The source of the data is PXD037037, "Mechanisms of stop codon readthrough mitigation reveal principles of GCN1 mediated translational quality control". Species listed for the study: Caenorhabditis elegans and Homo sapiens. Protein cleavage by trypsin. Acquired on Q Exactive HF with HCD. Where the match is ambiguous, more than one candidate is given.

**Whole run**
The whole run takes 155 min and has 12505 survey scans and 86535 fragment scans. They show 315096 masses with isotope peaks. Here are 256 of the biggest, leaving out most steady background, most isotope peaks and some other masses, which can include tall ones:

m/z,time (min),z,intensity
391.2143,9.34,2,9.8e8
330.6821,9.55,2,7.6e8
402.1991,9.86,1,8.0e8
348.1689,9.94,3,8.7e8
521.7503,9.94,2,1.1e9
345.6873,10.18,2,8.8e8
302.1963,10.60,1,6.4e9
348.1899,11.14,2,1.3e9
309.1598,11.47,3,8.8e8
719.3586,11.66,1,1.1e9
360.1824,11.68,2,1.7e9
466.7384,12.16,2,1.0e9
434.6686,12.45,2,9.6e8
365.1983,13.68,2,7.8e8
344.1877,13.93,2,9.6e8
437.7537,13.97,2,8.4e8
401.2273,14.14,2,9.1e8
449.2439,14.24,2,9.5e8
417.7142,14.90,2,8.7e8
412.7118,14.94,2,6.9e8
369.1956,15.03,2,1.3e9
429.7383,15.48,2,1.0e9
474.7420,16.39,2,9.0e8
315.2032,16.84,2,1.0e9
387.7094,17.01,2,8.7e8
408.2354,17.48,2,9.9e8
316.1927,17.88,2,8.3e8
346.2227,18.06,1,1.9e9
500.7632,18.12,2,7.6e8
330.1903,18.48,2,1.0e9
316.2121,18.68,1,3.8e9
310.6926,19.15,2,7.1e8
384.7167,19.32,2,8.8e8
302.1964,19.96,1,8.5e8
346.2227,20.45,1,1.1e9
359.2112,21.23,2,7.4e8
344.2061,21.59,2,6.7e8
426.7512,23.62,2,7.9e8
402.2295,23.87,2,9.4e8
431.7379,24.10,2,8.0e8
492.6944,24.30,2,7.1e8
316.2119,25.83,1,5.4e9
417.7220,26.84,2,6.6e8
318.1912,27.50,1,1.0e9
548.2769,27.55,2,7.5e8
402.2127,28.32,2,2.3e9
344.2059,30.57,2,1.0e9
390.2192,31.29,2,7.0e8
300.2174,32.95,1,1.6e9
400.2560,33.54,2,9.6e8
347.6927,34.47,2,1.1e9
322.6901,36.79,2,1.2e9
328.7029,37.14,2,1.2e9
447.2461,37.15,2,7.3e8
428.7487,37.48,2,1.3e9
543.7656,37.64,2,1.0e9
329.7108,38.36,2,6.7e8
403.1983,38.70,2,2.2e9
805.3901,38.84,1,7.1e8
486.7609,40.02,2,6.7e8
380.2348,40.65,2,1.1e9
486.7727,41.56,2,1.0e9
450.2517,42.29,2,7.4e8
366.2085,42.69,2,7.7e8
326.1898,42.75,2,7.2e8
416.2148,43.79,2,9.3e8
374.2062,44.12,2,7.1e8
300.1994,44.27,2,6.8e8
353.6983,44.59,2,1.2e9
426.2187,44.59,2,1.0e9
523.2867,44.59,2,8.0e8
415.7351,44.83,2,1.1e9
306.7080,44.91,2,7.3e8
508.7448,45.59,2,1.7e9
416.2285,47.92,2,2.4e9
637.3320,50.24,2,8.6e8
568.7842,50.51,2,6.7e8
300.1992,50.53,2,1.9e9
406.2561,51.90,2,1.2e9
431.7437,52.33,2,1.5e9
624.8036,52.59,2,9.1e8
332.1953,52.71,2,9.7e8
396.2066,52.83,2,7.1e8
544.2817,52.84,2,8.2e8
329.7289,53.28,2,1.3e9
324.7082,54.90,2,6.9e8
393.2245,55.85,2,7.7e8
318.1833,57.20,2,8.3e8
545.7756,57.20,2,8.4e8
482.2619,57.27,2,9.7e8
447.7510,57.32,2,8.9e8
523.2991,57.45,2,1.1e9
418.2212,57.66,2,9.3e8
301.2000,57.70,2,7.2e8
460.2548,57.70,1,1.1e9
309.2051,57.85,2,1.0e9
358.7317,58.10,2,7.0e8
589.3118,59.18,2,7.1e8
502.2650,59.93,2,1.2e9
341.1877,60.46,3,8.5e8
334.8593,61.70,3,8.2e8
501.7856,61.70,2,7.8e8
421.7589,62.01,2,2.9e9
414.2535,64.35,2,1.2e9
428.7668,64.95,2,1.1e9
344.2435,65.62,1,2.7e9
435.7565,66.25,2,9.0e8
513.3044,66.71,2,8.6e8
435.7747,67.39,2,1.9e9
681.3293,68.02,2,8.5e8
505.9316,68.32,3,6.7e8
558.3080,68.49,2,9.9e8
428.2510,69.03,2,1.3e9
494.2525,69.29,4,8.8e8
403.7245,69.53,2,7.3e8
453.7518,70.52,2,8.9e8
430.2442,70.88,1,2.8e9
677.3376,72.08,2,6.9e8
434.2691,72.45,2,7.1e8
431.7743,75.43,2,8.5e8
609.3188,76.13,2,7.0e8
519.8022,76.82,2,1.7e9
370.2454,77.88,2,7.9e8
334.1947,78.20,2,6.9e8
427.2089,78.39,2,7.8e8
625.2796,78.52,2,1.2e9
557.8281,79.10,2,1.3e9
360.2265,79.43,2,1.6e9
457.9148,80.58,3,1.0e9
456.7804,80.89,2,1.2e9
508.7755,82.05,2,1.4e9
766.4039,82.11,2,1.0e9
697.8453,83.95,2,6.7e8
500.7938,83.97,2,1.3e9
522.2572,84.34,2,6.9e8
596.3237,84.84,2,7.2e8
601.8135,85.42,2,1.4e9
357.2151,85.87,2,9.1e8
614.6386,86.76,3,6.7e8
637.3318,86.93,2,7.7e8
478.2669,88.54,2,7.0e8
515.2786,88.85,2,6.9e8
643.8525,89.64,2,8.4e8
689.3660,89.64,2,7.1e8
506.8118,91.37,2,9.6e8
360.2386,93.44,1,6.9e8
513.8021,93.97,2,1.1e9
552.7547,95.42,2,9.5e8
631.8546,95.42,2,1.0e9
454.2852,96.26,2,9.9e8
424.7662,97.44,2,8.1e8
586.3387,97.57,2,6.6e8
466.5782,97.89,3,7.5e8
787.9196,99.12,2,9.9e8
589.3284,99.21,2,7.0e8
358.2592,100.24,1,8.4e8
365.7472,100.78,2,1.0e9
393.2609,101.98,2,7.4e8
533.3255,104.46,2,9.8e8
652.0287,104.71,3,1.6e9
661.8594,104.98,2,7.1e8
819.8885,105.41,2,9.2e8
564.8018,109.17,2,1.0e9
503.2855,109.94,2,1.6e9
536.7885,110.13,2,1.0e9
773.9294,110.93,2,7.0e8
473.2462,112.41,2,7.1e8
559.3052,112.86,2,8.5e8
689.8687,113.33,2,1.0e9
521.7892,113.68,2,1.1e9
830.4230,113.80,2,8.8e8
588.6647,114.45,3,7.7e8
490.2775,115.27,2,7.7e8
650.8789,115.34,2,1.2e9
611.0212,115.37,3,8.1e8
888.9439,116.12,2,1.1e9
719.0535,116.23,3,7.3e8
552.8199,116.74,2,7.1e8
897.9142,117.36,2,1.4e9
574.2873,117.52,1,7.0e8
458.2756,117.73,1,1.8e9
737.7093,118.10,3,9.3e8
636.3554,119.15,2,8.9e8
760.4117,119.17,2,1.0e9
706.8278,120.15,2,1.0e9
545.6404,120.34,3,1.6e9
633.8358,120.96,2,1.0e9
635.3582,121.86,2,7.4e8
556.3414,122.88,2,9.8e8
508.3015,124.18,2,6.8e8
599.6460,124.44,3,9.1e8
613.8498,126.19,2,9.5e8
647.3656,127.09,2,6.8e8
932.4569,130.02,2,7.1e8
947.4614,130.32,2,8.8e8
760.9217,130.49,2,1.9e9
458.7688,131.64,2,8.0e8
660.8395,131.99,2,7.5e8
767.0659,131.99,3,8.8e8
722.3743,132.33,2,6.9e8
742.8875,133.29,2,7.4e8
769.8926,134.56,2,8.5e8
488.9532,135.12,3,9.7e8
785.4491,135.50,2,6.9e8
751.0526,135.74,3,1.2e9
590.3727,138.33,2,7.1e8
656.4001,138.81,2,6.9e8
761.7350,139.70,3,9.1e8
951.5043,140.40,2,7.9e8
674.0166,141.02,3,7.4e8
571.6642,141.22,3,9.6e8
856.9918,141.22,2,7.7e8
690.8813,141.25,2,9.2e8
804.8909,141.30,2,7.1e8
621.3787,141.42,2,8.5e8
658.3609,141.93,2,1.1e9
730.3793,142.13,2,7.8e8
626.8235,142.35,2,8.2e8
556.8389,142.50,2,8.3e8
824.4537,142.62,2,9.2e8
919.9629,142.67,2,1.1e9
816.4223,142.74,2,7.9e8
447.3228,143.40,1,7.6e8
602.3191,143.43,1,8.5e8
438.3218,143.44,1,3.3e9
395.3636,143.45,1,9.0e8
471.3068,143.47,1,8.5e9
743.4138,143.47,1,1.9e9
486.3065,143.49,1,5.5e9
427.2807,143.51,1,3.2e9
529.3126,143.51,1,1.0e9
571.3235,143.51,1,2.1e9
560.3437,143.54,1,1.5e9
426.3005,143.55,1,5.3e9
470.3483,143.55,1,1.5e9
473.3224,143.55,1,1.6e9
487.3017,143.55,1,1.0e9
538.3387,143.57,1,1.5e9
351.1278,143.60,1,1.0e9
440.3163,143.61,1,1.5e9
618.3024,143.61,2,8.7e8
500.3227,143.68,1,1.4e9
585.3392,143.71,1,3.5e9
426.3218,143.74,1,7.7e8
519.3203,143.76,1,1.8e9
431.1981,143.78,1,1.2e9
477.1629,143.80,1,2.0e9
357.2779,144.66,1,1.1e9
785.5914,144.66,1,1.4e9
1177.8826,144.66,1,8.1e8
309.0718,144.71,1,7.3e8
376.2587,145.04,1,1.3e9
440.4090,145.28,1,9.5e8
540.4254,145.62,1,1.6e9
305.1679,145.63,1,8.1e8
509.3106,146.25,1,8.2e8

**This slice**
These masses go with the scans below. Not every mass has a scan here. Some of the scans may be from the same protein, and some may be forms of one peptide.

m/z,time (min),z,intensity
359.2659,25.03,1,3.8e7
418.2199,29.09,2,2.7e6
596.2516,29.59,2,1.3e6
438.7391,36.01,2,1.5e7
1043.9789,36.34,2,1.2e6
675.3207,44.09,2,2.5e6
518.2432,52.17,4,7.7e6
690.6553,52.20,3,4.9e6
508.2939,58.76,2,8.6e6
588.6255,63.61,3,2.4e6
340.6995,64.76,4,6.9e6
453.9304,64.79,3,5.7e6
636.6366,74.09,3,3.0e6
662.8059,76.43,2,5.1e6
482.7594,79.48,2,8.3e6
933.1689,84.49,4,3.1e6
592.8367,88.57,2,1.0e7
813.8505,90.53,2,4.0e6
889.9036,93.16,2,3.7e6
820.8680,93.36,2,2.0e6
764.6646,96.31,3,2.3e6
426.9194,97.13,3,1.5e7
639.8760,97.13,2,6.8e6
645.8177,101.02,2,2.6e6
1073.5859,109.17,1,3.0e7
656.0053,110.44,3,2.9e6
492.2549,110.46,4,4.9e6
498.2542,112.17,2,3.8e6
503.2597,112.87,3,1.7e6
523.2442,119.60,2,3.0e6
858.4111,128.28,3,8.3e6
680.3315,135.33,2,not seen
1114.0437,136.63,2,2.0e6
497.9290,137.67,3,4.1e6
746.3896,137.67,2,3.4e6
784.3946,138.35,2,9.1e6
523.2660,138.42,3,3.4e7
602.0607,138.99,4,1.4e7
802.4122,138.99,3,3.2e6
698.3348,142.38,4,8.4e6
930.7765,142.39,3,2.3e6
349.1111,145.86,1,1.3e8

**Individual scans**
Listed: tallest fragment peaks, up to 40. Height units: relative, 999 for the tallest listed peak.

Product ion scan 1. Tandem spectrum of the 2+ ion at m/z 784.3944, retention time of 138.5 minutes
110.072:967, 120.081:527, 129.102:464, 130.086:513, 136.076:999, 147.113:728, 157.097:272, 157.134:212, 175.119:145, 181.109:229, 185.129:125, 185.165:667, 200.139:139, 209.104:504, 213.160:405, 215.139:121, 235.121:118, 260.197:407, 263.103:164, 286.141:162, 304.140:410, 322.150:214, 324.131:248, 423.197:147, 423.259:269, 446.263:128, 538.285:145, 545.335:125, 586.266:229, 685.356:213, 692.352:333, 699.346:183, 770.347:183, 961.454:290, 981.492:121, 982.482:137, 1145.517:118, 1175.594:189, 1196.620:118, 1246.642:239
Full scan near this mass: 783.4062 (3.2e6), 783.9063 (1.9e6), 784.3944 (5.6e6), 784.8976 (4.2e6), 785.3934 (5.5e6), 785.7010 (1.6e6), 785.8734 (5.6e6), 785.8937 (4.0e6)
Matched peaks: 147.113 = y1 +K | 260.197 = y2 +L | 423.259 = y3 +Y | 538.285 = y4 +D | 685.356 = y5 +F | 1175.594 = y9 | 1246.642 = y10 +A | 692.352 = y11 2+ +H | 322.150 = b3 +SPH | 304.140 = b6 2+ +ADV | 770.347 = b7 +Y | 1145.517 = b10 +IFD | 129.102 = y1-H2O | 130.086 = y1-NH3 | 157.097 = a2 | 181.109 = int HA-CO | 209.104 = int HA | 263.103 = int FD | 286.141 = int ADV | 324.131 = int HAD | 423.197 = int HADV | 110.072 = imm H | 120.081 = imm F | 136.076 = imm Y
Proposed peptides:
1. SPHADVYIFDYLK [99%]

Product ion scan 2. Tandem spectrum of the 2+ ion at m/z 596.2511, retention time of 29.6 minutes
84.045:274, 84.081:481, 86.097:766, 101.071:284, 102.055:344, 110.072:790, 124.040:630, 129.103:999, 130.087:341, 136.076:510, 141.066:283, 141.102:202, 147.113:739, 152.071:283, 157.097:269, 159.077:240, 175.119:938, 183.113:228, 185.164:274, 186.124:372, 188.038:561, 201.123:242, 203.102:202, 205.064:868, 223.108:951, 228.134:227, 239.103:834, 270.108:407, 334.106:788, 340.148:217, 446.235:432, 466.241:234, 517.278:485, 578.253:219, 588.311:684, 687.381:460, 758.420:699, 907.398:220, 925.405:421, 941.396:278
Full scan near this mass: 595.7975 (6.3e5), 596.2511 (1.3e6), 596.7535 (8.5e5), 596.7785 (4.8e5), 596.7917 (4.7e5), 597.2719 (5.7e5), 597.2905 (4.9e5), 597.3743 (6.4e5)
Matched peaks: nothing assigned
Proposed peptides: no confident match

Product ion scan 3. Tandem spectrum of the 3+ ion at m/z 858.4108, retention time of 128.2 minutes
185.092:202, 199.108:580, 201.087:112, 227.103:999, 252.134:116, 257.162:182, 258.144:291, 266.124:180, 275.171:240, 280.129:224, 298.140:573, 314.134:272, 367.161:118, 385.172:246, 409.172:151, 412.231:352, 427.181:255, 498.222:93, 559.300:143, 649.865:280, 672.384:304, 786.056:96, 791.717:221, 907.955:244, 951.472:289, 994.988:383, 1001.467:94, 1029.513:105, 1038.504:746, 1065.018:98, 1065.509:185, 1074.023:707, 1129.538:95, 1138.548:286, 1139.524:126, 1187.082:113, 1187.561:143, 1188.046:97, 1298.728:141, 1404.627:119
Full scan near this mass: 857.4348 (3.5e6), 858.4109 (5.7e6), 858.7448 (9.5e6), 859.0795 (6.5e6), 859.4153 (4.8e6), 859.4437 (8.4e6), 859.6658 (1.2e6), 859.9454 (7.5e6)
Matched peaks: 275.171 = y2 +QK | 412.231 = y3 +H | 559.300 = y4 +F | 672.384 = y5 +L | 1298.728 = y10 | 649.865 = y10 2+ | 907.955 = y15 2+ | 951.472 = y16 2+ +S | 994.988 = y17 2+ +S | 1038.504 = y18 2+ +S | 1074.023 = y19 2+ +A | 1138.548 = y20 2+ +E | 1187.082 = y21 2+ +P | 791.717 = y21 3+ | 201.087 = b2 +(+42.01)-AS | 298.140 = b3 +P | 427.181 = b4 +E | 498.222 = b5 +A | 257.162 = y2-H2O | 258.144 = y2-NH3 | 1065.018 = y19-H2O 2+ | 1065.509 = y19-NH3 2+ | 1129.538 = y20-H2O 2+ | 280.129 = b3-H2O | 409.172 = b4-H2O | 185.092 = int SP | 199.108 = int PE-CO | 227.103 = int PE | 266.124 = int HQ | 314.134 = int SPE | 385.172 = int SPEA
Proposed peptides:
1. (+42.01)-ASPEASSSGNTEDLRIEDLFHQK [99%]

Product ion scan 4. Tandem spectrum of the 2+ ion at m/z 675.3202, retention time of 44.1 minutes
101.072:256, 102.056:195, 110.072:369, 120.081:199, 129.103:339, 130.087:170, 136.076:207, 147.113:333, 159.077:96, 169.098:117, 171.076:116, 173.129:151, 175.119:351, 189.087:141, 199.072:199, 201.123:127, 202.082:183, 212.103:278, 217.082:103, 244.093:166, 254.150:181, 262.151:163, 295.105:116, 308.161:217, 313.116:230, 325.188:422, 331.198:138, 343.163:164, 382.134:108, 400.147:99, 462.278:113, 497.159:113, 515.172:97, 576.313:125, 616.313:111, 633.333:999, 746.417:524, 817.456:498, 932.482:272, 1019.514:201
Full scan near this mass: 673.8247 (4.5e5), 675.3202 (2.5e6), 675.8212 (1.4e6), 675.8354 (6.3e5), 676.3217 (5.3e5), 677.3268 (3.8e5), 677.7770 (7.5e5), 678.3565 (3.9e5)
Matched peaks: 175.119 = y1 +R | 262.151 = y2 +S | 576.313 = y5 +NSI | 633.333 = y6 +G | 746.417 = y7 +L | 817.456 = y8 +A | 932.482 = y9 +D | 1019.514 = y10 +S | 217.082 = b2 +ES | 199.072 = b2-H2O | 313.116 = b3-H2O | 400.147 = b4-H2O | 515.172 = b5-H2O | 102.056 = a1 | 189.087 = a2 | 173.129 = int SI-CO | 201.123 = int SI | 202.082 = int SN
Proposed peptides:
1. ESNSDALGNSISR [99%]

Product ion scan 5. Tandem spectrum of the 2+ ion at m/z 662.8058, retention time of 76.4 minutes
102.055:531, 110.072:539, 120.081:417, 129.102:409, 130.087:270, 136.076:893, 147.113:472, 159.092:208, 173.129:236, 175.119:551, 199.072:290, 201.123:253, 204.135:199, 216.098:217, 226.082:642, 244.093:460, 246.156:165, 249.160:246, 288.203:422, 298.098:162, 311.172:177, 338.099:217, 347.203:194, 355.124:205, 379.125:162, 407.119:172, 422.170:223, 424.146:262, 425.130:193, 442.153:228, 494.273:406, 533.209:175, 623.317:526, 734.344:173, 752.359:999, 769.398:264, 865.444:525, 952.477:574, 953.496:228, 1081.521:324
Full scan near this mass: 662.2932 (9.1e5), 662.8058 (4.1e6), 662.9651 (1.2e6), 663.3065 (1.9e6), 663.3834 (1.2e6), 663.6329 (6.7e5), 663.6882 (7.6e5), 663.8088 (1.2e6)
Matched peaks: 175.119 = y1 +R | 246.156 = y2 +A | 347.203 = y3 +T | 494.273 = y4 +F | 623.317 = y5 +E | 752.359 = y6 +E | 865.444 = y7 +L | 952.477 = y8 +S | 1081.521 = y9 +E | 244.093 = b2 +EN | 734.344 = y6-H2O | 226.082 = b2-H2O | 355.124 = b3-H2O | 442.153 = b4-H2O | 102.055 = a1 | 216.098 = a2 | 173.129 = int SL-CO | 201.123 = int SL | 120.081 = imm F
Proposed peptides:
1. ENESLEEFTAR [99%]

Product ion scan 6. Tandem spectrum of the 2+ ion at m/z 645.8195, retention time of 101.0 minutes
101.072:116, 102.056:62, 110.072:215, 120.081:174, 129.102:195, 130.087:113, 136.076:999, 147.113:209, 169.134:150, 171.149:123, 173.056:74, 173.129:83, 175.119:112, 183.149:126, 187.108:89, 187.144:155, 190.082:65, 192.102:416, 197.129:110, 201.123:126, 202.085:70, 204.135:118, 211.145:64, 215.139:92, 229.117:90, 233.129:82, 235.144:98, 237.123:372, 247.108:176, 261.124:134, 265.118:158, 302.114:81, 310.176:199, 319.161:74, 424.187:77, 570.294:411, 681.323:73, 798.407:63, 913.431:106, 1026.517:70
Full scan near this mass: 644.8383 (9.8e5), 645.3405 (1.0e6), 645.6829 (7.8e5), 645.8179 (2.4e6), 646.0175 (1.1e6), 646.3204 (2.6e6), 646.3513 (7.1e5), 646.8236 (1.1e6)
Matched peaks: 147.113 = y1 +K | 310.176 = y2 +Y | 570.294 = y4 +PY | 798.407 = y6 +VE | 913.431 = y7 +D | 1026.517 = y8 +L | 265.118 = b2 +YT | 129.102 = y1-H2O | 130.087 = y1-NH3 | 681.323 = y5-H2O | 247.108 = b2-H2O | 237.123 = a2 | 187.144 = int TL-CO | 197.129 = int TL-H2O | 201.123 = int LD-CO | 215.139 = int TL | 229.117 = int LD | 233.129 = int PY-CO | 261.124 = int PY | 424.187 = int PYY | 102.056 = imm E | 136.076 = imm Y
Proposed peptides:
1. YTLDVEPYYK [99%]

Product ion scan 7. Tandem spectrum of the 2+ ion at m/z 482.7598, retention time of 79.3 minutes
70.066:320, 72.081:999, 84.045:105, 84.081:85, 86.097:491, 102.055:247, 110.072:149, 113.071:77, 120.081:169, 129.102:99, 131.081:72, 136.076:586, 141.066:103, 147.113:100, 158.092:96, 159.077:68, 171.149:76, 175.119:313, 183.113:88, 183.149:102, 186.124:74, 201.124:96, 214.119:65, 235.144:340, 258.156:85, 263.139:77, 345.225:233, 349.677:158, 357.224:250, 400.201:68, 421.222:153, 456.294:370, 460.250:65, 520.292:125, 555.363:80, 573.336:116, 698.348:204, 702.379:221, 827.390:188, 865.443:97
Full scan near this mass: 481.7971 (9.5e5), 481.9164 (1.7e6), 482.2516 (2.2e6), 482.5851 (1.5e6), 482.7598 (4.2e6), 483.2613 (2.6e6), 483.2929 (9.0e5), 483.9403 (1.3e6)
Matched peaks: 175.119 = y1 +R | 345.225 = y3 +GL | 460.250 = y4 +D | 573.336 = y5 +L | 702.379 = y6 +E | 865.443 = y7 +Y | 263.139 = b2 +VY | 158.092 = y1-NH3 | 235.144 = a2 | 72.081 = imm V | 84.045 = imm E-H2O | 86.097 = imm L/I | 102.055 = imm E | 136.076 = imm Y
Proposed peptides:
1. VYELDGLR [99%]

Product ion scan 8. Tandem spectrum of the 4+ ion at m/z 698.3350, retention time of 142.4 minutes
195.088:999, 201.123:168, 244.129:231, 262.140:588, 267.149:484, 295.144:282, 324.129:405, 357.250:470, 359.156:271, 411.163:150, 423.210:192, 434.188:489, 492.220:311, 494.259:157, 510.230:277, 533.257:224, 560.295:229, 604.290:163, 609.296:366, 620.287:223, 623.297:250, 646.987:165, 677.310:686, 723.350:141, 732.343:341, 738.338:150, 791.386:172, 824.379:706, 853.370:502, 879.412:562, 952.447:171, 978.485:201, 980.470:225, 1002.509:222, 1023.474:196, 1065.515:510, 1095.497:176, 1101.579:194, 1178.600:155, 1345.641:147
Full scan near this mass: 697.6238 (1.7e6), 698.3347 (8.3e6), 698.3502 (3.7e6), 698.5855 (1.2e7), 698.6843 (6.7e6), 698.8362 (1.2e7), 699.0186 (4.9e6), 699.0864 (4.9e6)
Matched peaks: 262.140 = y2 +DK | 434.188 = y4 +GD | 533.257 = y5 +V | 620.287 = y6 +S | 677.310 = y7 +G | 824.379 = y8 +F | 980.470 = y10 +GV | 1095.497 = y11 +D | 1345.641 = y13 +LH | 791.386 = y15 2+ +HV | 195.088 = b2 +GH | 324.129 = b3 +E | 411.163 = b4 +S | 510.230 = b5 +V | 609.296 = b6 +V | 738.338 = b7 +E | 853.370 = b8 +D | 952.447 = b9 +V | 1023.474 = b10 +A | 723.350 = b13 2+ +WHV | 604.290 = b16 3+ +LHD | 623.297 = b17 3+ +G | 244.129 = y2-H2O | 359.156 = y3-H2O | 492.220 = b5-H2O
Proposed peptides:
1. GHESVVEDVAWHVLHDGVFGSVGDDK [99%]

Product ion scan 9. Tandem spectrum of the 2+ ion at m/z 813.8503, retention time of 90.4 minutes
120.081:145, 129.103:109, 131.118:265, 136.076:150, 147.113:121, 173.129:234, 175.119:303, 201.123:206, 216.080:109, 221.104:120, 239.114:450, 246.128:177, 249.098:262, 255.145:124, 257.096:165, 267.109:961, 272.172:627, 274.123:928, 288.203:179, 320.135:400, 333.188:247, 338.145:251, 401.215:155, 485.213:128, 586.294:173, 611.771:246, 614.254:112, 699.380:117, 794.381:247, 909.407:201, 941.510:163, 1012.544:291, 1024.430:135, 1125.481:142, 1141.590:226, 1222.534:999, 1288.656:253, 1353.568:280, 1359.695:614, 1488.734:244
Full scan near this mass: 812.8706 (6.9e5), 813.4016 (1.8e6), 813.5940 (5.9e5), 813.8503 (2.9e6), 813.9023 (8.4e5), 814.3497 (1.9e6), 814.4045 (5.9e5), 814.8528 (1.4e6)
Matched peaks: 175.119 = y1 +R | 333.188 = y3 +AS | 794.381 = y7 | 909.407 = y8 +D | 1024.430 = y9 +D | 1125.481 = y10 +T | 1222.534 = y11 +P | 611.771 = y11 2+ | 1353.568 = y12 +M | 274.123 = b2 +IC(+57.02) | 246.128 = a2 | 120.081 = imm F
Proposed peptides:
1. IC(+57.02)MPTDDAQFDASR [99%]
Likely interfering peptide: HEAFEAEIIANEPR (2+), giving 267.109 = b2 | 272.172 = y2 | 338.145 = b3 | 401.215 = y3 | 485.213 = b4 | 586.294 = y5 | 614.254 = b5 | 699.380 = y6 | 941.510 = y8 | 1012.544 = y9 | 1141.590 = y10 | 1288.656 = y11 | 1359.695 = y12 | 1488.734 = y13

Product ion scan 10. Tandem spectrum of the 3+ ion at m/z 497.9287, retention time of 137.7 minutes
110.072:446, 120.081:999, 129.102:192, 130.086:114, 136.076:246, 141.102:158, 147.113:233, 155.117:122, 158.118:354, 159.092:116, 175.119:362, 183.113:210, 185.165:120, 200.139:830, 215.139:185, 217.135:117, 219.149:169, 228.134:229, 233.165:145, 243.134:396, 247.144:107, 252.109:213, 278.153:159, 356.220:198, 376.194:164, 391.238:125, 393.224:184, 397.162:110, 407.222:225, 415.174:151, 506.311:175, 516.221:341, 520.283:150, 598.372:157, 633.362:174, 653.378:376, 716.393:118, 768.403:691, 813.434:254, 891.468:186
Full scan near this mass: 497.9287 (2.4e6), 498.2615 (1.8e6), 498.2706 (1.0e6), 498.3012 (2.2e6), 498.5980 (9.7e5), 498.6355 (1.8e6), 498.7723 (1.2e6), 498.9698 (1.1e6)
Matched peaks: 147.113 = y1 +K | 278.153 = y2 +M | 391.238 = y3 +L | 520.283 = y4 +E | 633.362 = y5 +I | 252.109 = b2 +HN | 415.174 = b3 +Y | 516.221 = b4 +T | 129.102 = y1-H2O | 130.086 = y1-NH3 | 397.162 = b3-H2O | 356.220 = int IEL | 110.072 = imm H | 120.081 = imm F | 136.076 = imm Y
Proposed peptides:
1. HNYTPFVIELMK [99%]

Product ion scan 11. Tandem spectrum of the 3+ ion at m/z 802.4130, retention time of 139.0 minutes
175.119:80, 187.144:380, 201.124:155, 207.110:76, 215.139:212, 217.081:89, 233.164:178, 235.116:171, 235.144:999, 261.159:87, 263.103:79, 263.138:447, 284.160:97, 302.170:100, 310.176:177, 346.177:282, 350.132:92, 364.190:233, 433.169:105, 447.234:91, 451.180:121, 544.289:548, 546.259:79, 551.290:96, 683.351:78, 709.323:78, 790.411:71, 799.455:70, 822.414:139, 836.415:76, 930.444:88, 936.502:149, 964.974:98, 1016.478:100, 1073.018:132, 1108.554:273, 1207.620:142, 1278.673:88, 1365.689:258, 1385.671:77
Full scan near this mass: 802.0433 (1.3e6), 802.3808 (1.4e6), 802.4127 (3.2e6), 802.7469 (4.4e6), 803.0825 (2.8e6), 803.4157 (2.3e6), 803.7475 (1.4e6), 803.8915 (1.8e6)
Matched peaks: 310.176 = y2 +YK | 447.234 = y3 +H | 544.289 = y4 +P | 799.455 = y7 +AAL | 936.502 = y8 +H | 1108.554 = y10 +GD | 1207.620 = y11 +V | 1278.673 = y12 +A | 1365.689 = y13 +S | 683.351 = y13 2+ | 790.411 = y15 2+ +TI | 964.974 = y18 2+ +SFD | 263.138 = b2 +YV | 364.190 = b3 +T | 546.259 = y10-NH3 2+ | 346.177 = b3-H2O | 235.144 = a2 | 187.144 = int TL-CO | 201.124 = int VT | 215.139 = int TL | 217.081 = int DT | 263.103 = int FD | 284.160 = int TLS-H2O | 302.170 = int TLS | 350.132 = int SFD | 451.180 = int SFDT
Proposed peptides:
1. YVTLSFDTISAVGDHAALPHYK [99%]

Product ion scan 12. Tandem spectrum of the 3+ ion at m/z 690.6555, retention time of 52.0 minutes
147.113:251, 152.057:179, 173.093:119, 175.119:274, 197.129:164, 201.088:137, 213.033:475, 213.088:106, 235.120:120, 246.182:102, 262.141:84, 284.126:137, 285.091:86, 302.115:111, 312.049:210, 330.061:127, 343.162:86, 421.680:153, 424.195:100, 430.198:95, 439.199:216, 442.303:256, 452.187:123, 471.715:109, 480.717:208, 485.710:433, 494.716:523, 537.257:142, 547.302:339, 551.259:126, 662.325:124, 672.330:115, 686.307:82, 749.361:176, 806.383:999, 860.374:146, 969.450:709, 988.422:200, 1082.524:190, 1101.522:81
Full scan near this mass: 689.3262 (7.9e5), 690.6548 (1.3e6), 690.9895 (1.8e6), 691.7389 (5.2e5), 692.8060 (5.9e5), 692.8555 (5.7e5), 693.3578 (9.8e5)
Matched peaks: 175.119 = y1 +R | 547.302 = y4 +MQI | 662.325 = y5 +D | 749.361 = y6 +S | 806.383 = y7 +G | 969.450 = y8 +Y | 1082.524 = y9 +L | 201.088 = b2 +AE | 452.187 = b4 +NH | 686.307 = b6 +PH | 860.374 = b8 +SS | 988.422 = b9 +Q | 494.716 = b9 2+ | 1101.522 = b10 +L | 551.259 = b10 2+ | 421.680 = b8-H2O 2+ | 485.710 = b9-H2O 2+ | 173.093 = a2 | 424.195 = a4 | 235.120 = int HP
Proposed peptides:
1. AENHPHSSQLYGSDMQIR [99%]

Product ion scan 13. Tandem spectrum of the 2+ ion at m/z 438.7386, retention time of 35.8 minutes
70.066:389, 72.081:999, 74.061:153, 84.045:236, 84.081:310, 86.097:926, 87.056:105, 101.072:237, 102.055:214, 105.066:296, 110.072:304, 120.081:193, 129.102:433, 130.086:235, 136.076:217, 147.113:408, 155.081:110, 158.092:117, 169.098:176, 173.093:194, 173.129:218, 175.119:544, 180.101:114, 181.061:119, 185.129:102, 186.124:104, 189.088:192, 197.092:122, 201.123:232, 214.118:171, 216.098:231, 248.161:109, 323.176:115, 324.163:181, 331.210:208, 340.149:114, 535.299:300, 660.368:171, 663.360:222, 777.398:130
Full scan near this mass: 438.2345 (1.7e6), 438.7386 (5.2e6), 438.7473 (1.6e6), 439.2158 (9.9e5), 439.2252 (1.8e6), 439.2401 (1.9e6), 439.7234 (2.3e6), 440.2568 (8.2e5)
Matched peaks: 175.119 = y1 +R | 331.210 = y3 +GV | 535.299 = y5 +GF | 663.360 = y6 +Q | 777.398 = y7 +N | 214.118 = b2 +VN | 158.092 = y1-NH3 | 197.092 = b2-NH3 | 324.163 = b3-H2O | 186.124 = a2 | 72.081 = imm V | 84.045 = imm Q-NH3 | 87.056 = imm N | 101.072 = imm Q | 120.081 = imm F
Proposed peptides:
1. VNQGFGVR [99%]

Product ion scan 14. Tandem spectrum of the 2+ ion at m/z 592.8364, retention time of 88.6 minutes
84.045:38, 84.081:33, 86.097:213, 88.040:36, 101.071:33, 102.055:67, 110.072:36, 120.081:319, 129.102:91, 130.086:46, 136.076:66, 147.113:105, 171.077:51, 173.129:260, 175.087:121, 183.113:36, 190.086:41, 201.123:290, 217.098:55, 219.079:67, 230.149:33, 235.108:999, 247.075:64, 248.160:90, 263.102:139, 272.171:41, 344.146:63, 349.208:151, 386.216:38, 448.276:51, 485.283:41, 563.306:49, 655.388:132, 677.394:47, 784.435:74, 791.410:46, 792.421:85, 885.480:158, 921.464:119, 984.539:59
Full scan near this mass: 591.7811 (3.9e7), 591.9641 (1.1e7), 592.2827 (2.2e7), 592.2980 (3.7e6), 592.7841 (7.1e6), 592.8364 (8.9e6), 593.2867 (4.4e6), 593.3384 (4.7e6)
Matched peaks: 272.171 = y2 +PR | 386.216 = y3 +N | 485.283 = y4 +V | 655.388 = y6 +GL | 784.435 = y7 +E | 885.480 = y8 +T | 984.539 = y9 +V | 201.123 = b2 +SL | 183.113 = b2-H2O | 173.129 = a2 | 84.045 = imm E-H2O | 86.097 = imm L/I | 102.055 = imm E
Proposed peptides:
1. SLVTEGLVNPR [99%]
Likely interfering peptide: DFEDLDVTTK (2+), giving 147.113 = y1 | 248.160 = y2 | 263.102 = b2 | 349.208 = y3 | 448.276 = y4 | 563.306 = y5 | 791.410 = y7

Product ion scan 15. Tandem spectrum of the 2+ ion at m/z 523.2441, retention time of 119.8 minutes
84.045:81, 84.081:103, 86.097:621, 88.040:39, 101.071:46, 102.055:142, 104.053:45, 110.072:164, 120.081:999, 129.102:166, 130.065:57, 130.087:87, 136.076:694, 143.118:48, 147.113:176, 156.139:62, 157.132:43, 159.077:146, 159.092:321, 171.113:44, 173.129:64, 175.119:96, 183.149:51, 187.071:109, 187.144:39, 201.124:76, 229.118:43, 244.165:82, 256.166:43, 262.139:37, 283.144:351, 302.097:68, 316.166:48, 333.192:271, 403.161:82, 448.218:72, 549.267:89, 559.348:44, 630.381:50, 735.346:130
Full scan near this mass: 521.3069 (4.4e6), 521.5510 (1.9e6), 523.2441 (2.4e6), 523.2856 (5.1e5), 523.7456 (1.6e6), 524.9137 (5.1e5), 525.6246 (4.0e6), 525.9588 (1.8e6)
Matched peaks: 147.113 = y1 +K | 333.192 = y2 +W | 448.218 = y3 +D | 549.267 = y4 +T | 735.346 = y5 +W | 129.102 = y1-H2O | 130.087 = y1-NH3 | 316.166 = y2-NH3 | 283.144 = a2 | 403.161 = int WTD | 84.081 = imm K-NH3 | 88.040 = imm D | 120.081 = imm F | 136.076 = imm Y | 159.092 = imm W
Proposed peptides:
1. FYWTDWK [99%]

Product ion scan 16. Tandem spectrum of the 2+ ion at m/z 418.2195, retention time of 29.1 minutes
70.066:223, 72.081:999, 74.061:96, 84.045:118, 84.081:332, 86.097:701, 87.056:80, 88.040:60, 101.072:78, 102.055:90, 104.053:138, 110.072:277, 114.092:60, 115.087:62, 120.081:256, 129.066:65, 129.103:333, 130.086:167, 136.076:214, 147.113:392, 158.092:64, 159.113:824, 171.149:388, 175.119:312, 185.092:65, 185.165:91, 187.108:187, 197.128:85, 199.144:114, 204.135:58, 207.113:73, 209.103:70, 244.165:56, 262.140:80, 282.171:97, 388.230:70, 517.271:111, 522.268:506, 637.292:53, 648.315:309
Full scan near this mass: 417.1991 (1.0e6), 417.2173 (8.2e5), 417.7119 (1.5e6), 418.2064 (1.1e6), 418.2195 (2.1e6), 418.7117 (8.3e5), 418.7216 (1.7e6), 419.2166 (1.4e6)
Matched peaks: 175.119 = y1 +R | 522.268 = y4 +PSY | 637.292 = y5 +D | 199.144 = b2 +VV | 158.092 = y1-NH3 | 171.149 = a2 | 70.066 = imm P | 72.081 = imm V | 88.040 = imm D | 136.076 = imm Y
Proposed peptides:
1. VVDPSYR [45%]

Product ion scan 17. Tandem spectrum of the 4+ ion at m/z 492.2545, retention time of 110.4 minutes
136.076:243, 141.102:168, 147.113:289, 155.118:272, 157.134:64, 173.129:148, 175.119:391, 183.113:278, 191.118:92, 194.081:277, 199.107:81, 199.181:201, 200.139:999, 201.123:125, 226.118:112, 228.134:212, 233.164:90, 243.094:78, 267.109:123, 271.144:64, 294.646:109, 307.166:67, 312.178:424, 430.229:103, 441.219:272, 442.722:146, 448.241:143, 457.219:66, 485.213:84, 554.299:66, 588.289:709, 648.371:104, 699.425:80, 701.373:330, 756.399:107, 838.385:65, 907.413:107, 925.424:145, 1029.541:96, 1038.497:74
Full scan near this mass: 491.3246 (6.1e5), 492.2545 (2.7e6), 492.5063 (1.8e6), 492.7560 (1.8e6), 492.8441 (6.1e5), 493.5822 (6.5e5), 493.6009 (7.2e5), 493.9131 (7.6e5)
Matched peaks: 175.119 = y1 +R | 312.178 = y2 +H | 441.219 = y3 +E | 588.289 = y4 +F | 294.646 = y4 2+ | 701.373 = y5 +L | 1029.541 = y9 | 228.134 = b2 +NI | 200.139 = a2 | 173.129 = int SL-CO | 183.113 = int SL-H2O | 201.123 = int SL | 226.118 = int PQ | 267.109 = int EH | 485.213 = int FAEH
Proposed peptides:
1. NIFAEHPQAGSLLFEHR [90%]

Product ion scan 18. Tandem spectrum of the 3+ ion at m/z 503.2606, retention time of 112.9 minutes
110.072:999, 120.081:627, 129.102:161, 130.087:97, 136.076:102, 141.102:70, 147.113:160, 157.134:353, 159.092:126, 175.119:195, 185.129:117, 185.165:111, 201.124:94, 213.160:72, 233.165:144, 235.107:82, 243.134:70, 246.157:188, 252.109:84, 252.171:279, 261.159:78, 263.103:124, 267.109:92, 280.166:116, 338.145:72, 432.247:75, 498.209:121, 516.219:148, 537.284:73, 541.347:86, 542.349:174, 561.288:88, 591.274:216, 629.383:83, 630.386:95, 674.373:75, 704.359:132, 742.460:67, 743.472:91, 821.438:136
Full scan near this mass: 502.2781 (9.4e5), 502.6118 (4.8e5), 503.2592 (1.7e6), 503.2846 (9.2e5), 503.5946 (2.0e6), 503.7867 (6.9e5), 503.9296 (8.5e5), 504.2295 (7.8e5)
Compared with scan 10, the neutral mass is about 16.00 Da heavier. Shared peaks include scan 10's b2, b4 and y1.
Matched peaks: 147.113 = y1 +K | 252.109 = b2 +HN | 516.219 = b4 +YT | 129.102 = y1-H2O | 130.087 = y1-NH3 | 498.209 = b4-H2O | 110.072 = imm H | 120.081 = imm F | 136.076 = imm Y
Proposed peptides:
1. HNYTPFVIELM(+15.99)K [90%]

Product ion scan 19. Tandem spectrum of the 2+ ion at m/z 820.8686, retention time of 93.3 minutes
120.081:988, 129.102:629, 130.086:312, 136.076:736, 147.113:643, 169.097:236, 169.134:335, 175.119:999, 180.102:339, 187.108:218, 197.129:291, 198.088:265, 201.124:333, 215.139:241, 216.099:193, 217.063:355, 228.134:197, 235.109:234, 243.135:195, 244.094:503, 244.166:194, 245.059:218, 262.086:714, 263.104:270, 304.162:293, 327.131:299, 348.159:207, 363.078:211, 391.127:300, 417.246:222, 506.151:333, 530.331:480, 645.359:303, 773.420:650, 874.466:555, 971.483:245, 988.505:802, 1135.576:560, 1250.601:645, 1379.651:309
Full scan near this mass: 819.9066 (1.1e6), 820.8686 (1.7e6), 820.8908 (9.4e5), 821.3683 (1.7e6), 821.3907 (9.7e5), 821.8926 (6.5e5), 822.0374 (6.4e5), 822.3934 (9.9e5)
Matched peaks: 175.119 = y1 +R | 304.162 = y2 +E | 417.246 = y3 +I | 530.331 = y4 +L | 645.359 = y5 +D | 773.420 = y7 +GA | 874.466 = y8 +T | 988.505 = y9 +N | 1135.576 = y10 +F | 1250.601 = y11 +D | 1379.651 = y12 +E | 262.086 = b2 +M(+15.99)N | 391.127 = b3 +E | 506.151 = b4 +D | 971.483 = y9-NH3 | 198.088 = b2-CH4SO | 245.059 = b2-NH3 | 327.131 = b3-CH4SO | 215.139 = int IE-CO | 216.099 = int NT | 235.109 = int DF-CO | 243.135 = int IE | 244.094 = int NE | 263.104 = int DF | 120.081 = imm F
Proposed peptides:
1. M(+15.99)NEDFNTGADLIER [99%]

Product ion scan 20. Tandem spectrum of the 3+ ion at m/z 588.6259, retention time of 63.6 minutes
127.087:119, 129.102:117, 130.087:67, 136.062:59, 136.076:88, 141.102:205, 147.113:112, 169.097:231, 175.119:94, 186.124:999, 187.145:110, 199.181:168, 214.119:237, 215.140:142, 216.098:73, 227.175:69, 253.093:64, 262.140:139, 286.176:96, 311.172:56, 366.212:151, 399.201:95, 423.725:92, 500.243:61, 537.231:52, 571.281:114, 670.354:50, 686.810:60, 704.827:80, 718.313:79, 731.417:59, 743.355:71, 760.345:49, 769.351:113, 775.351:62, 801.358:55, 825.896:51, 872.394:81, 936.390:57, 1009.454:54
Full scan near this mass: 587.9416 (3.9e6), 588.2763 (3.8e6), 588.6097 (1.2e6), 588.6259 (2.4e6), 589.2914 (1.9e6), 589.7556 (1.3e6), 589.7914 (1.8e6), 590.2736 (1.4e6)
Matched peaks: 175.119 = y1 +R | 731.417 = y6 | 366.212 = y6 2+ | 423.725 = y7 2+ +N(+0.98) | 704.827 = y12 2+ | 769.351 = y13 2+ +E | 825.896 = y14 2+ +L | 227.175 = b2 +IL | 760.345 = y13-H2O 2+ | 199.181 = a2
Proposed peptides:
1. ILETC(+57.02)SVDN(+0.98)GETLRR [90%]

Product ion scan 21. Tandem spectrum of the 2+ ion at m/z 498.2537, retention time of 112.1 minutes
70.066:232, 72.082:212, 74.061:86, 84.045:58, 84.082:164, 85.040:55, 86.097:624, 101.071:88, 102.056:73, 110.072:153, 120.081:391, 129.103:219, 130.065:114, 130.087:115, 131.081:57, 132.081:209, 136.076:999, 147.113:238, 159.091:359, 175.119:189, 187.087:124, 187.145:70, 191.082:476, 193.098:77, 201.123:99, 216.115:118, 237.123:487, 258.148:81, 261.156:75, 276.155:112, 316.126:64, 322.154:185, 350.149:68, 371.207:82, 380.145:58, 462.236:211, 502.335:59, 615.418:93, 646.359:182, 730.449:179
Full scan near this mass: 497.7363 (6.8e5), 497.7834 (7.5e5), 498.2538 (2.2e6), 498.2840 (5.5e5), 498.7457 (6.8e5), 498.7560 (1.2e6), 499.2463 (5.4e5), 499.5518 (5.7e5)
Matched peaks: 147.113 = y1 +K | 276.155 = y2 +E | 462.236 = y3 +W | 646.359 = y5 +AI | 350.149 = b2 +YW | 129.103 = y1-H2O | 130.087 = y1-NH3 | 258.148 = y2-H2O | 322.154 = a2 | 371.207 = int WAI | 84.045 = imm E-H2O | 84.082 = imm K-NH3 | 86.097 = imm L/I | 102.056 = imm E | 136.076 = imm Y | 159.091 = imm W
Proposed peptides:
1. YWAIWEK [98%]

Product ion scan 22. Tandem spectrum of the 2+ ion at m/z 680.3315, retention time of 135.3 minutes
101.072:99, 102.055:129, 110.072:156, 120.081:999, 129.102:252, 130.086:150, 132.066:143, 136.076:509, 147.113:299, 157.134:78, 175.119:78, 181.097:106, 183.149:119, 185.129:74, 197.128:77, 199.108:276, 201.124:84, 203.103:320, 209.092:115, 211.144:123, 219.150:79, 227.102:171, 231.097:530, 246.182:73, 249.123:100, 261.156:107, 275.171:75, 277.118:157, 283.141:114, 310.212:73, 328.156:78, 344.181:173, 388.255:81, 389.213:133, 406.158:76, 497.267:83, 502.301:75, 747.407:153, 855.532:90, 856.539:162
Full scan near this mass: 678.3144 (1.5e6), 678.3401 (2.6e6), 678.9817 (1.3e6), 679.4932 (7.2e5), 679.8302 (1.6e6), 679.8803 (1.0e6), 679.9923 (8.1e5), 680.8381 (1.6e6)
Matched peaks: 147.113 = y1 +K | 275.171 = y3 +GA | 388.255 = y4 +L | 747.407 = y7 +PFD | 129.102 = y1-H2O | 130.086 = y1-NH3 | 201.124 = y2-NH3 | 120.081 = imm F | 136.076 = imm Y
Proposed peptides:
1. LGYMM(+15.99)PFDLGAK with an M+1 precursor [40%]
2. LGYM(+15.99)MPFDLGAK with an M+1 precursor [40%]
The doubt is over which residue is modified.

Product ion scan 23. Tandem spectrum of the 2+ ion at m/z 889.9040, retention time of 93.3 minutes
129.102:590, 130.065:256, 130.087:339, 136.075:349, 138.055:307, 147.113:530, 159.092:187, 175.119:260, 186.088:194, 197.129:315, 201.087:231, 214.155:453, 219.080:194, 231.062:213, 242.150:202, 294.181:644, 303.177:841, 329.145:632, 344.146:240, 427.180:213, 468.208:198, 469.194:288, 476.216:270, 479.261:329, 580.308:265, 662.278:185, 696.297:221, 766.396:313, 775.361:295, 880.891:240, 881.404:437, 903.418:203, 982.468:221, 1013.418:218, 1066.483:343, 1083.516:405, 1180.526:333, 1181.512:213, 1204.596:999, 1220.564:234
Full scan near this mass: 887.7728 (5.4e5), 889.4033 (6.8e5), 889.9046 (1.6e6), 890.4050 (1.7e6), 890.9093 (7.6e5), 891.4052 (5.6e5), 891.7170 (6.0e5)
Matched peaks: 147.113 = y1 +K | 294.181 = y2 +F | 479.261 = y4 +GQ | 580.308 = y5 +T | 766.396 = y6 +W | 881.404 = y7 +D | 982.468 = y8 +T | 1083.516 = y9 +T | 1220.564 = y10 +H | 231.062 = b2 +DD | 344.146 = b3 +I | 696.297 = b6 +TNH | 1013.418 = b9 +TTD | 129.102 = y1-H2O | 130.087 = y1-NH3 | 1066.483 = y9-NH3 | 427.180 = b4-H2O | 880.891 = p-H2O 2+ | 186.088 = int GQ | 159.092 = imm W
Proposed peptides:
1. DDITNHTTDWTGQFK [99%]

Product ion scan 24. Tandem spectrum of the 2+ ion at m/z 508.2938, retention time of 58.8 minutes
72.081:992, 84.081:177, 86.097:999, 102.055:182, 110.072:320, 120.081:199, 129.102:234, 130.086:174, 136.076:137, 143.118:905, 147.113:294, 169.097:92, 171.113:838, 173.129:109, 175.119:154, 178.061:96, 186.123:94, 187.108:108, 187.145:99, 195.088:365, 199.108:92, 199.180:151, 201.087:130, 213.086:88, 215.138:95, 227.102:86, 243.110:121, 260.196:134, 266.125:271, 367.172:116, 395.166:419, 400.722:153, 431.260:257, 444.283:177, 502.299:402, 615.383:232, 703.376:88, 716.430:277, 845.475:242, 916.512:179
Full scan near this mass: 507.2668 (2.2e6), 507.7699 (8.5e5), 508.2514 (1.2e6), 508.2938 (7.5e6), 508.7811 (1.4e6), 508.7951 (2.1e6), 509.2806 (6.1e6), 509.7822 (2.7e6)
Matched peaks: 147.113 = y1 +K | 260.196 = y2 +L | 431.260 = y4 +GN | 502.299 = y5 +A | 615.383 = y6 +L | 716.430 = y7 +T | 845.475 = y8 +E | 916.512 = y9 +A | 171.113 = b2 +VA | 129.102 = y1-H2O | 130.086 = y1-NH3 | 143.118 = a2 | 187.145 = int TL-CO | 201.087 = int AE | 215.138 = int TL | 243.110 = int AGN | 72.081 = imm V | 84.081 = imm K-NH3 | 86.097 = imm L/I | 102.055 = imm E
Proposed peptides:
1. VAETLAGNLK [99%]

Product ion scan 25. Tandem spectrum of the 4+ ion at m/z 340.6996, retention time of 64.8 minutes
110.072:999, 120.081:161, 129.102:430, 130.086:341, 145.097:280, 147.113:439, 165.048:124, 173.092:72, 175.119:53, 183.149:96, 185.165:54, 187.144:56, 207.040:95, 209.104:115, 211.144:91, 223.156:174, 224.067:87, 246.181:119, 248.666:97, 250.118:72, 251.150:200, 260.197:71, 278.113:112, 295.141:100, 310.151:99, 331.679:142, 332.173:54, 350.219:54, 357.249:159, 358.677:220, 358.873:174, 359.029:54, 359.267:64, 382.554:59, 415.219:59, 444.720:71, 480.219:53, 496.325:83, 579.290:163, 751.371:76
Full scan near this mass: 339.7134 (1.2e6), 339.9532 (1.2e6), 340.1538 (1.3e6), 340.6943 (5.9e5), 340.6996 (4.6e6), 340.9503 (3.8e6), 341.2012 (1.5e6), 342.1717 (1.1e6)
Matched peaks: 147.113 = y1 +K | 246.181 = y2 +V | 359.267 = y3 +I | 496.325 = y4 +H | 248.666 = y4 2+ | 358.873 = y9 3+ | 382.554 = y10 3+ +A | 129.102 = y1-H2O | 130.086 = y1-NH3 | 187.144 = a2 | 145.097 = int TA-CO | 173.092 = int TA | 209.104 = int AH | 223.156 = int HL-CO | 251.150 = int HL | 310.151 = int TAH | 350.219 = int VHI | 480.219 = int HLDN | 110.072 = imm H
Proposed peptides:
1. LTAHLDNVHIVK [99%]

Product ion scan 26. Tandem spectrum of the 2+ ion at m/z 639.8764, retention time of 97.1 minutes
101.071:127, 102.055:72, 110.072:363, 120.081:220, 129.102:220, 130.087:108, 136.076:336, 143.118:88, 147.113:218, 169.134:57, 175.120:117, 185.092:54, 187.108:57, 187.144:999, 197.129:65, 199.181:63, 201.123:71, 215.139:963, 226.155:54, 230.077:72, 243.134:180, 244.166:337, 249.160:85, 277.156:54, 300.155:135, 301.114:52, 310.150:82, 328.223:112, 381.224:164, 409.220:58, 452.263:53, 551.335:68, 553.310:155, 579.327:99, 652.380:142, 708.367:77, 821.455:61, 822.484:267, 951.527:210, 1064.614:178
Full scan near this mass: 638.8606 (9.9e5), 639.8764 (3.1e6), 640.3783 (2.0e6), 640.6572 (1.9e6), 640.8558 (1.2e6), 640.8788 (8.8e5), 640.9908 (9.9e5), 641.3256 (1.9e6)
Matched peaks: 147.113 = y1 +K | 244.166 = y2 +P | 381.224 = y3 +H | 452.263 = y4 +A | 553.310 = y5 +T | 652.380 = y6 +V | 822.484 = y8 +GL | 951.527 = y9 +E | 1064.614 = y10 +L | 215.139 = b2 +TL | 328.223 = b3 +L | 129.102 = y1-H2O | 130.087 = y1-NH3 | 226.155 = y2-H2O | 197.129 = b2-H2O | 187.144 = a2 | 201.123 = int VT | 243.134 = int LE | 300.155 = int LEG | 310.150 = int TAH | 409.220 = int VTAH | 102.055 = imm E | 110.072 = imm H
Proposed peptides:
1. TLLEGLVTAHPK [99%]

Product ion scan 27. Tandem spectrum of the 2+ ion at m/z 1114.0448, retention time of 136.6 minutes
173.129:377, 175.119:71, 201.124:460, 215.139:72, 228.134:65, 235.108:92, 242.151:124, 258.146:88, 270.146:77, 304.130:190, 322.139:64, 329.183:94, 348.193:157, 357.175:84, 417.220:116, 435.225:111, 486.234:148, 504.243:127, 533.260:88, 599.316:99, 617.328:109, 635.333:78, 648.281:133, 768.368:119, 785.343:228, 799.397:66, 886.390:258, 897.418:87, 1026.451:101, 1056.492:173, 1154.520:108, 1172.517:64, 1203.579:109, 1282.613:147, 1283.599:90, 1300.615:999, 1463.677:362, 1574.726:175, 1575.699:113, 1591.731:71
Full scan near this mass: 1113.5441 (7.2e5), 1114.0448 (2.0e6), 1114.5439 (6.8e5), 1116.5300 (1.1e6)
Matched peaks: 533.260 = y4 | 648.281 = y5 +D | 785.343 = y6 +H | 886.390 = y7 +T | 1056.492 = y9 +GL | 1203.579 = y10 +F | 1300.615 = y11 +P | 1463.677 = y12 +Y | 1591.731 = y13 +Q | 201.124 = b2 +TV | 348.193 = b3 +F | 435.225 = b4 +S | 635.333 = b6 +SL | 258.146 = y2-NH3 | 1282.613 = y11-H2O | 1283.599 = y11-NH3 | 1574.726 = y13-NH3 | 417.220 = b4-H2O | 504.243 = b5-H2O | 617.328 = b6-H2O | 173.129 = a2 | 215.139 = int LT | 235.108 = int FS | 242.151 = int LQ | 304.130 = int FSS-H2O | 322.139 = int FSS | 329.183 = int SLQ
Proposed peptides:
1. TVFSSLQYPFGLTHDEEQK with an M+1 precursor [99%]

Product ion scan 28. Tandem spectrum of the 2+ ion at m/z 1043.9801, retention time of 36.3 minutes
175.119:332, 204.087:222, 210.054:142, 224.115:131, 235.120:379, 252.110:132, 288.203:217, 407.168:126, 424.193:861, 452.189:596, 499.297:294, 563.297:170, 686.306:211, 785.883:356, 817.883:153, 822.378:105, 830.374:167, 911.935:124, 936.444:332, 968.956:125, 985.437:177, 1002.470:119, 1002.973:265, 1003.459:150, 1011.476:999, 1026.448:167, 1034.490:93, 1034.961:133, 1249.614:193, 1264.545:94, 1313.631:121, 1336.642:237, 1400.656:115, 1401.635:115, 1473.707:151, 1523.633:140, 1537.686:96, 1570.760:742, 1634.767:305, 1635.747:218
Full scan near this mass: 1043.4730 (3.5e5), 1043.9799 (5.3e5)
Matched peaks: 175.119 = y1 +R | 288.203 = y2 +I | 563.297 = y4 +M(+15.99)Q | 822.378 = y7 +GSD | 985.437 = y8 +Y | 1313.631 = y11 +SQL | 1400.656 = y12 +S | 1537.686 = y13 +H | 1634.767 = y14 +P | 817.883 = y14 2+ | 452.189 = b4 | 686.306 = b6 +PH | 1523.633 = b14 | 499.297 = y4-CH4SO | 1249.614 = y11-CH4SO | 1336.642 = y12-CH4SO | 1473.707 = y13-CH4SO | 1570.760 = y14-CH4SO | 785.883 = y14-CH4SO 2+ | 424.193 = a4 | 1011.476 = p-CH4SO 2+ | 1034.961 = p-NH3 2+
Proposed peptides:
1. AENHPHSSQLYGSDM(+15.99)QIR with an M+1 precursor [99%]

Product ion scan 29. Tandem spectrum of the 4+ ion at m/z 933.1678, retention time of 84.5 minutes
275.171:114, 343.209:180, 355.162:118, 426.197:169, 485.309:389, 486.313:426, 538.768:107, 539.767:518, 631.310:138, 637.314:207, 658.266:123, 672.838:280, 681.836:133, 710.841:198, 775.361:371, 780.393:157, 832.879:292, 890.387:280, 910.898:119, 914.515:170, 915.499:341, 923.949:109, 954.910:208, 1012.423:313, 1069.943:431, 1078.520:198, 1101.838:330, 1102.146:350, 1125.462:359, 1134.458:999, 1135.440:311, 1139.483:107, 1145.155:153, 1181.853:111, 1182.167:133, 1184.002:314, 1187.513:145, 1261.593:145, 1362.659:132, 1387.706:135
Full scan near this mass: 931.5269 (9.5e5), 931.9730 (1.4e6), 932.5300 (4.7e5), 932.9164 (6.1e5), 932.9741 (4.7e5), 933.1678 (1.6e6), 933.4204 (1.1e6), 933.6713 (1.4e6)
Matched peaks: 343.209 = y3 +PAR | 1078.520 = y9 | 539.767 = y9 2+ | 710.841 = y12 2+ +QVD | 775.361 = y13 2+ +E | 832.879 = y14 2+ +D | 890.387 = y15 2+ +D | 954.910 = y16 2+ +E | 1012.423 = y17 2+ +D | 1069.943 = y18 2+ +D | 1134.458 = y19 2+ +E | 1184.002 = y20 2+ +V | 1101.838 = y28 3+ | 1187.513 = y30 3+ +QE | 426.197 = b4 | 1261.593 = b11 | 631.310 = b11 2+ | 1362.659 = b12 +T | 681.836 = b12 2+ | 1125.462 = y19-H2O 2+ | 672.838 = b12-H2O 2+ | 355.162 = int PQE
Proposed peptides:
1. APQEPRPELENTVEDDEDDEQVDGTRYEEPAR with an M+1 precursor [90%]

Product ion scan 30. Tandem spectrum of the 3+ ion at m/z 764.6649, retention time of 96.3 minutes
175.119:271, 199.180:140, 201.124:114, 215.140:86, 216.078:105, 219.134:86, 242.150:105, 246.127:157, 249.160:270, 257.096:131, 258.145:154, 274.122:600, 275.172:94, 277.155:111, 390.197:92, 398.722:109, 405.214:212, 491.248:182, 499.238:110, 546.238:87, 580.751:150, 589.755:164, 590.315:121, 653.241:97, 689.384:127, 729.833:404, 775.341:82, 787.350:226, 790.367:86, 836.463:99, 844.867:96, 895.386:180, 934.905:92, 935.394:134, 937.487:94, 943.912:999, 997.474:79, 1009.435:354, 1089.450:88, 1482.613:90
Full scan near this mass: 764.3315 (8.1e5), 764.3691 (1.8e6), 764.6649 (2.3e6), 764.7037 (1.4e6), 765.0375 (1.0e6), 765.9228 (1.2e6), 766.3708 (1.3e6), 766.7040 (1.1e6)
Matched peaks: 175.119 = y1 +R | 405.214 = y3 +TE | 997.474 = y8 | 499.238 = y8 2+ | 729.833 = y12 2+ | 787.350 = y13 2+ +D | 844.867 = y14 2+ +D | 895.386 = y15 2+ +T | 943.912 = y16 2+ +P | 1009.435 = y17 2+ +M | 1089.450 = y18 2+ +C(+57.02) | 274.122 = b2 +IC(+57.02) | 934.905 = y16-H2O 2+ | 935.394 = y16-NH3 2+ | 246.127 = a2
Proposed peptides:
1. IC(+57.02)MPTDDAQFDASRYDTER with an M+1 precursor [99%]

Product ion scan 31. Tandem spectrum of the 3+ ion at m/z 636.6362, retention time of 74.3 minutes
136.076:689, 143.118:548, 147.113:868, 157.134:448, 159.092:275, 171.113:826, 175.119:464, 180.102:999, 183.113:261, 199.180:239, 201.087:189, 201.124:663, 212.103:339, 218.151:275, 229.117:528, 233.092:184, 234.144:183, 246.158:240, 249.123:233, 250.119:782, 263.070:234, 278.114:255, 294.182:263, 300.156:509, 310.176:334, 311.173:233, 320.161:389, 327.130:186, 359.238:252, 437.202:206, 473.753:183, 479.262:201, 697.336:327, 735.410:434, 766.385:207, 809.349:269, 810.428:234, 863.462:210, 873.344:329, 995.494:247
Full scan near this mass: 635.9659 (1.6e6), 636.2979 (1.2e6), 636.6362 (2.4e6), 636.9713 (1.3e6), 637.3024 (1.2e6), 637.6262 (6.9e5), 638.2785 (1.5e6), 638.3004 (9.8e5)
Matched peaks: 147.113 = y1 +K | 294.182 = y2 +F | 479.262 = y4 +GQ | 766.385 = y6 +WT | 159.092 = imm W
Proposed peptides:
1. KDDITNHTTDWTGQFK with an M+1 precursor [55%]

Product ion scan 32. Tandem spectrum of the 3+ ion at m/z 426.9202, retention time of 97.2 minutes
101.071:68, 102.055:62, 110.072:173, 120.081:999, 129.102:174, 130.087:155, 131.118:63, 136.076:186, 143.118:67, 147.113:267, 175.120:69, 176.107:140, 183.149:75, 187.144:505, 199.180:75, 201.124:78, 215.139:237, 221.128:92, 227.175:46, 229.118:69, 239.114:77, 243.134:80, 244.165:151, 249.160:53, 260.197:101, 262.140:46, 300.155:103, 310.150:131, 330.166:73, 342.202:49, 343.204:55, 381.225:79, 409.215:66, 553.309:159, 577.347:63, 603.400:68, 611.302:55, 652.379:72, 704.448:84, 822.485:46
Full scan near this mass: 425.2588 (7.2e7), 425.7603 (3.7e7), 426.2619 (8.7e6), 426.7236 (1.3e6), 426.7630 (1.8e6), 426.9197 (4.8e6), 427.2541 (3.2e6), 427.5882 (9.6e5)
Same neutral mass as scan 26, in a different charge state and at about the same time. Recurring here: scan 26's b2, y1, y2, y3, y5, y6 and y8.
Matched peaks: 147.113 = y1 +K | 244.165 = y2 +P | 381.225 = y3 +H | 553.309 = y5 +TA | 652.379 = y6 +V | 822.485 = y8 +GL | 215.139 = b2 +TL | 129.102 = y1-H2O | 130.087 = y1-NH3 | 187.144 = a2 | 300.155 = int LEG | 310.150 = int TAH | 102.055 = imm E | 110.072 = imm H
Proposed peptides:
1. TLLEGLVTAHPK [99%]

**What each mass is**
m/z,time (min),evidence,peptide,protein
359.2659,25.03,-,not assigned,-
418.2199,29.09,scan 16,VVDPSYR (only a guess),"nid-1, if the peptide is right"
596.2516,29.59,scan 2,not assigned,-
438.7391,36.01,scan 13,VNQGFGVR,Growth hormone-inducible transmembrane protein (P91373)
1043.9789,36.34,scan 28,AENHPHSSQLYGSDM(+15.99)QIR with an M+1 precursor,Growth hormone-inducible transmembrane protein (P91373)
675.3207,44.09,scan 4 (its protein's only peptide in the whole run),ESNSDALGNSISR,Secreted protein (A0A3B1DQC8) (rests on one peptide)
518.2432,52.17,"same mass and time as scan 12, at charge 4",AENHPHSSQLYGSDMQIR,Growth hormone-inducible transmembrane protein (P91373)
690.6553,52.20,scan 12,AENHPHSSQLYGSDMQIR,Growth hormone-inducible transmembrane protein (P91373)
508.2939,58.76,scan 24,VAETLAGNLK,F44B9.5
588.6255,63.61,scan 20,ILETC(+57.02)SVDN(+0.98)GETLRR,glrx-22
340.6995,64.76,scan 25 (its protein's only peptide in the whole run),LTAHLDNVHIVK,ugt-45 (rests on one peptide)
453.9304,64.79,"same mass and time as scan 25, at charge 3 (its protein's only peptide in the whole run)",LTAHLDNVHIVK,ugt-45 (rests on one peptide)
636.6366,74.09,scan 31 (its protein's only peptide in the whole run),KDDITNHTTDWTGQFK with an M+1 precursor (uncertain),"dhgd-1, if the peptide is right (rests on one peptide)"
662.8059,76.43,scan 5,ENESLEEFTAR,F44B9.5
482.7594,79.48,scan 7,VYELDGLR,ubh-4
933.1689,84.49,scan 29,APQEPRPELENTVEDDEDDEQVDGTRYEEPAR with an M+1 precursor,nid-1
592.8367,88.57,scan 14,SLVTEGLVNPR,nid-1
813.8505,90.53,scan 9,IC(+57.02)MPTDDAQFDASR,lin-53
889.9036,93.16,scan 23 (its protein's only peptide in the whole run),DDITNHTTDWTGQFK,dhgd-1 (rests on one peptide)
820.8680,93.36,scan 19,M(+15.99)NEDFNTGADLIER,Nulp1-pending protein (P90919)
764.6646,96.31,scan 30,IC(+57.02)MPTDDAQFDASRYDTER with an M+1 precursor,lin-53
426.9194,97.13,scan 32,TLLEGLVTAHPK,let-716
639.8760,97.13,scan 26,TLLEGLVTAHPK,let-716
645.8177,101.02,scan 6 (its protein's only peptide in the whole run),YTLDVEPYYK,Conserved plasma membrane protein (Q20713) (rests on one peptide)
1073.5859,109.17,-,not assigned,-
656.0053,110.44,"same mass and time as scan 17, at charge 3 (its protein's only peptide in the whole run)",NIFAEHPQAGSLLFEHR,subs-4 (rests on one peptide)
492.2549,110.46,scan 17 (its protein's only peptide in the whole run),NIFAEHPQAGSLLFEHR,subs-4 (rests on one peptide)
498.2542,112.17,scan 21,YWAIWEK,ddx-15
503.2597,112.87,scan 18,HNYTPFVIELM(+15.99)K,ubh-4
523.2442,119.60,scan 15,FYWTDWK,nid-1
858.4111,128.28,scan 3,(+42.01)-ASPEASSSGNTEDLRIEDLFHQK,F44B9.5
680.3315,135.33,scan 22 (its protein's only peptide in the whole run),LGYMM(+15.99)PFDLGAK with an M+1 precursor (only a guess),"dhgd-1, if the peptide is right (rests on one peptide)"
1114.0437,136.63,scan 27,TVFSSLQYPFGLTHDEEQK with an M+1 precursor,nid-1
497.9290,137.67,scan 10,HNYTPFVIELMK,ubh-4
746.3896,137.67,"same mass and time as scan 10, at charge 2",HNYTPFVIELMK,ubh-4
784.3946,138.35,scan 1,SPHADVYIFDYLK,lin-53
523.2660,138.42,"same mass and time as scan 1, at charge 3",SPHADVYIFDYLK,lin-53
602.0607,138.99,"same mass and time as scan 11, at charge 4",YVTLSFDTISAVGDHAALPHYK,app-1
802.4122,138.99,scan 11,YVTLSFDTISAVGDHAALPHYK,app-1
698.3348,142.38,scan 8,GHESVVEDVAWHVLHDGVFGSVGDDK,lin-53
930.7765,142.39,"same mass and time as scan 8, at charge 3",GHESVVEDVAWHVLHDGVFGSVGDDK,lin-53
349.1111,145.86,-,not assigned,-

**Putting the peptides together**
- Scans 1, 8, 9 and 30: 4 peptides of Probable histone-binding protein lin-53 (lin-53, P90916). These scans cover residues 80-98, 140-152 and 220-245 of its 417 residues.
- Scans 3, 5 and 24: 3 peptides of Lipid droplet-regulating VLDL assembly factor AUP1 homolog (F44B9.5, P34426). These scans cover residues 2-24 and 242-262 of its 390 residues.
- Scans 7, 10 and 18: 2 peptides of Ubiquitin carboxyl-terminal hydrolase ubh-4 (ubh-4, Q09444). These scans cover residues 169-176 and 272-283 of its 321 residues.
- Scans 12, 13 and 28: 2 peptides of Growth hormone-inducible transmembrane protein (CELE_K11H12.8, P91373). These scans cover residues 43-50 and 290-307 of its 342 residues.
- Scans 14, 15, 27 and 29: 4 peptides of Nidogen (nid-1, Q93791). These scans cover residues 296-327, 1396-1406 and 1484-1509 of its 1584 residues. Scan 16 may belong here too.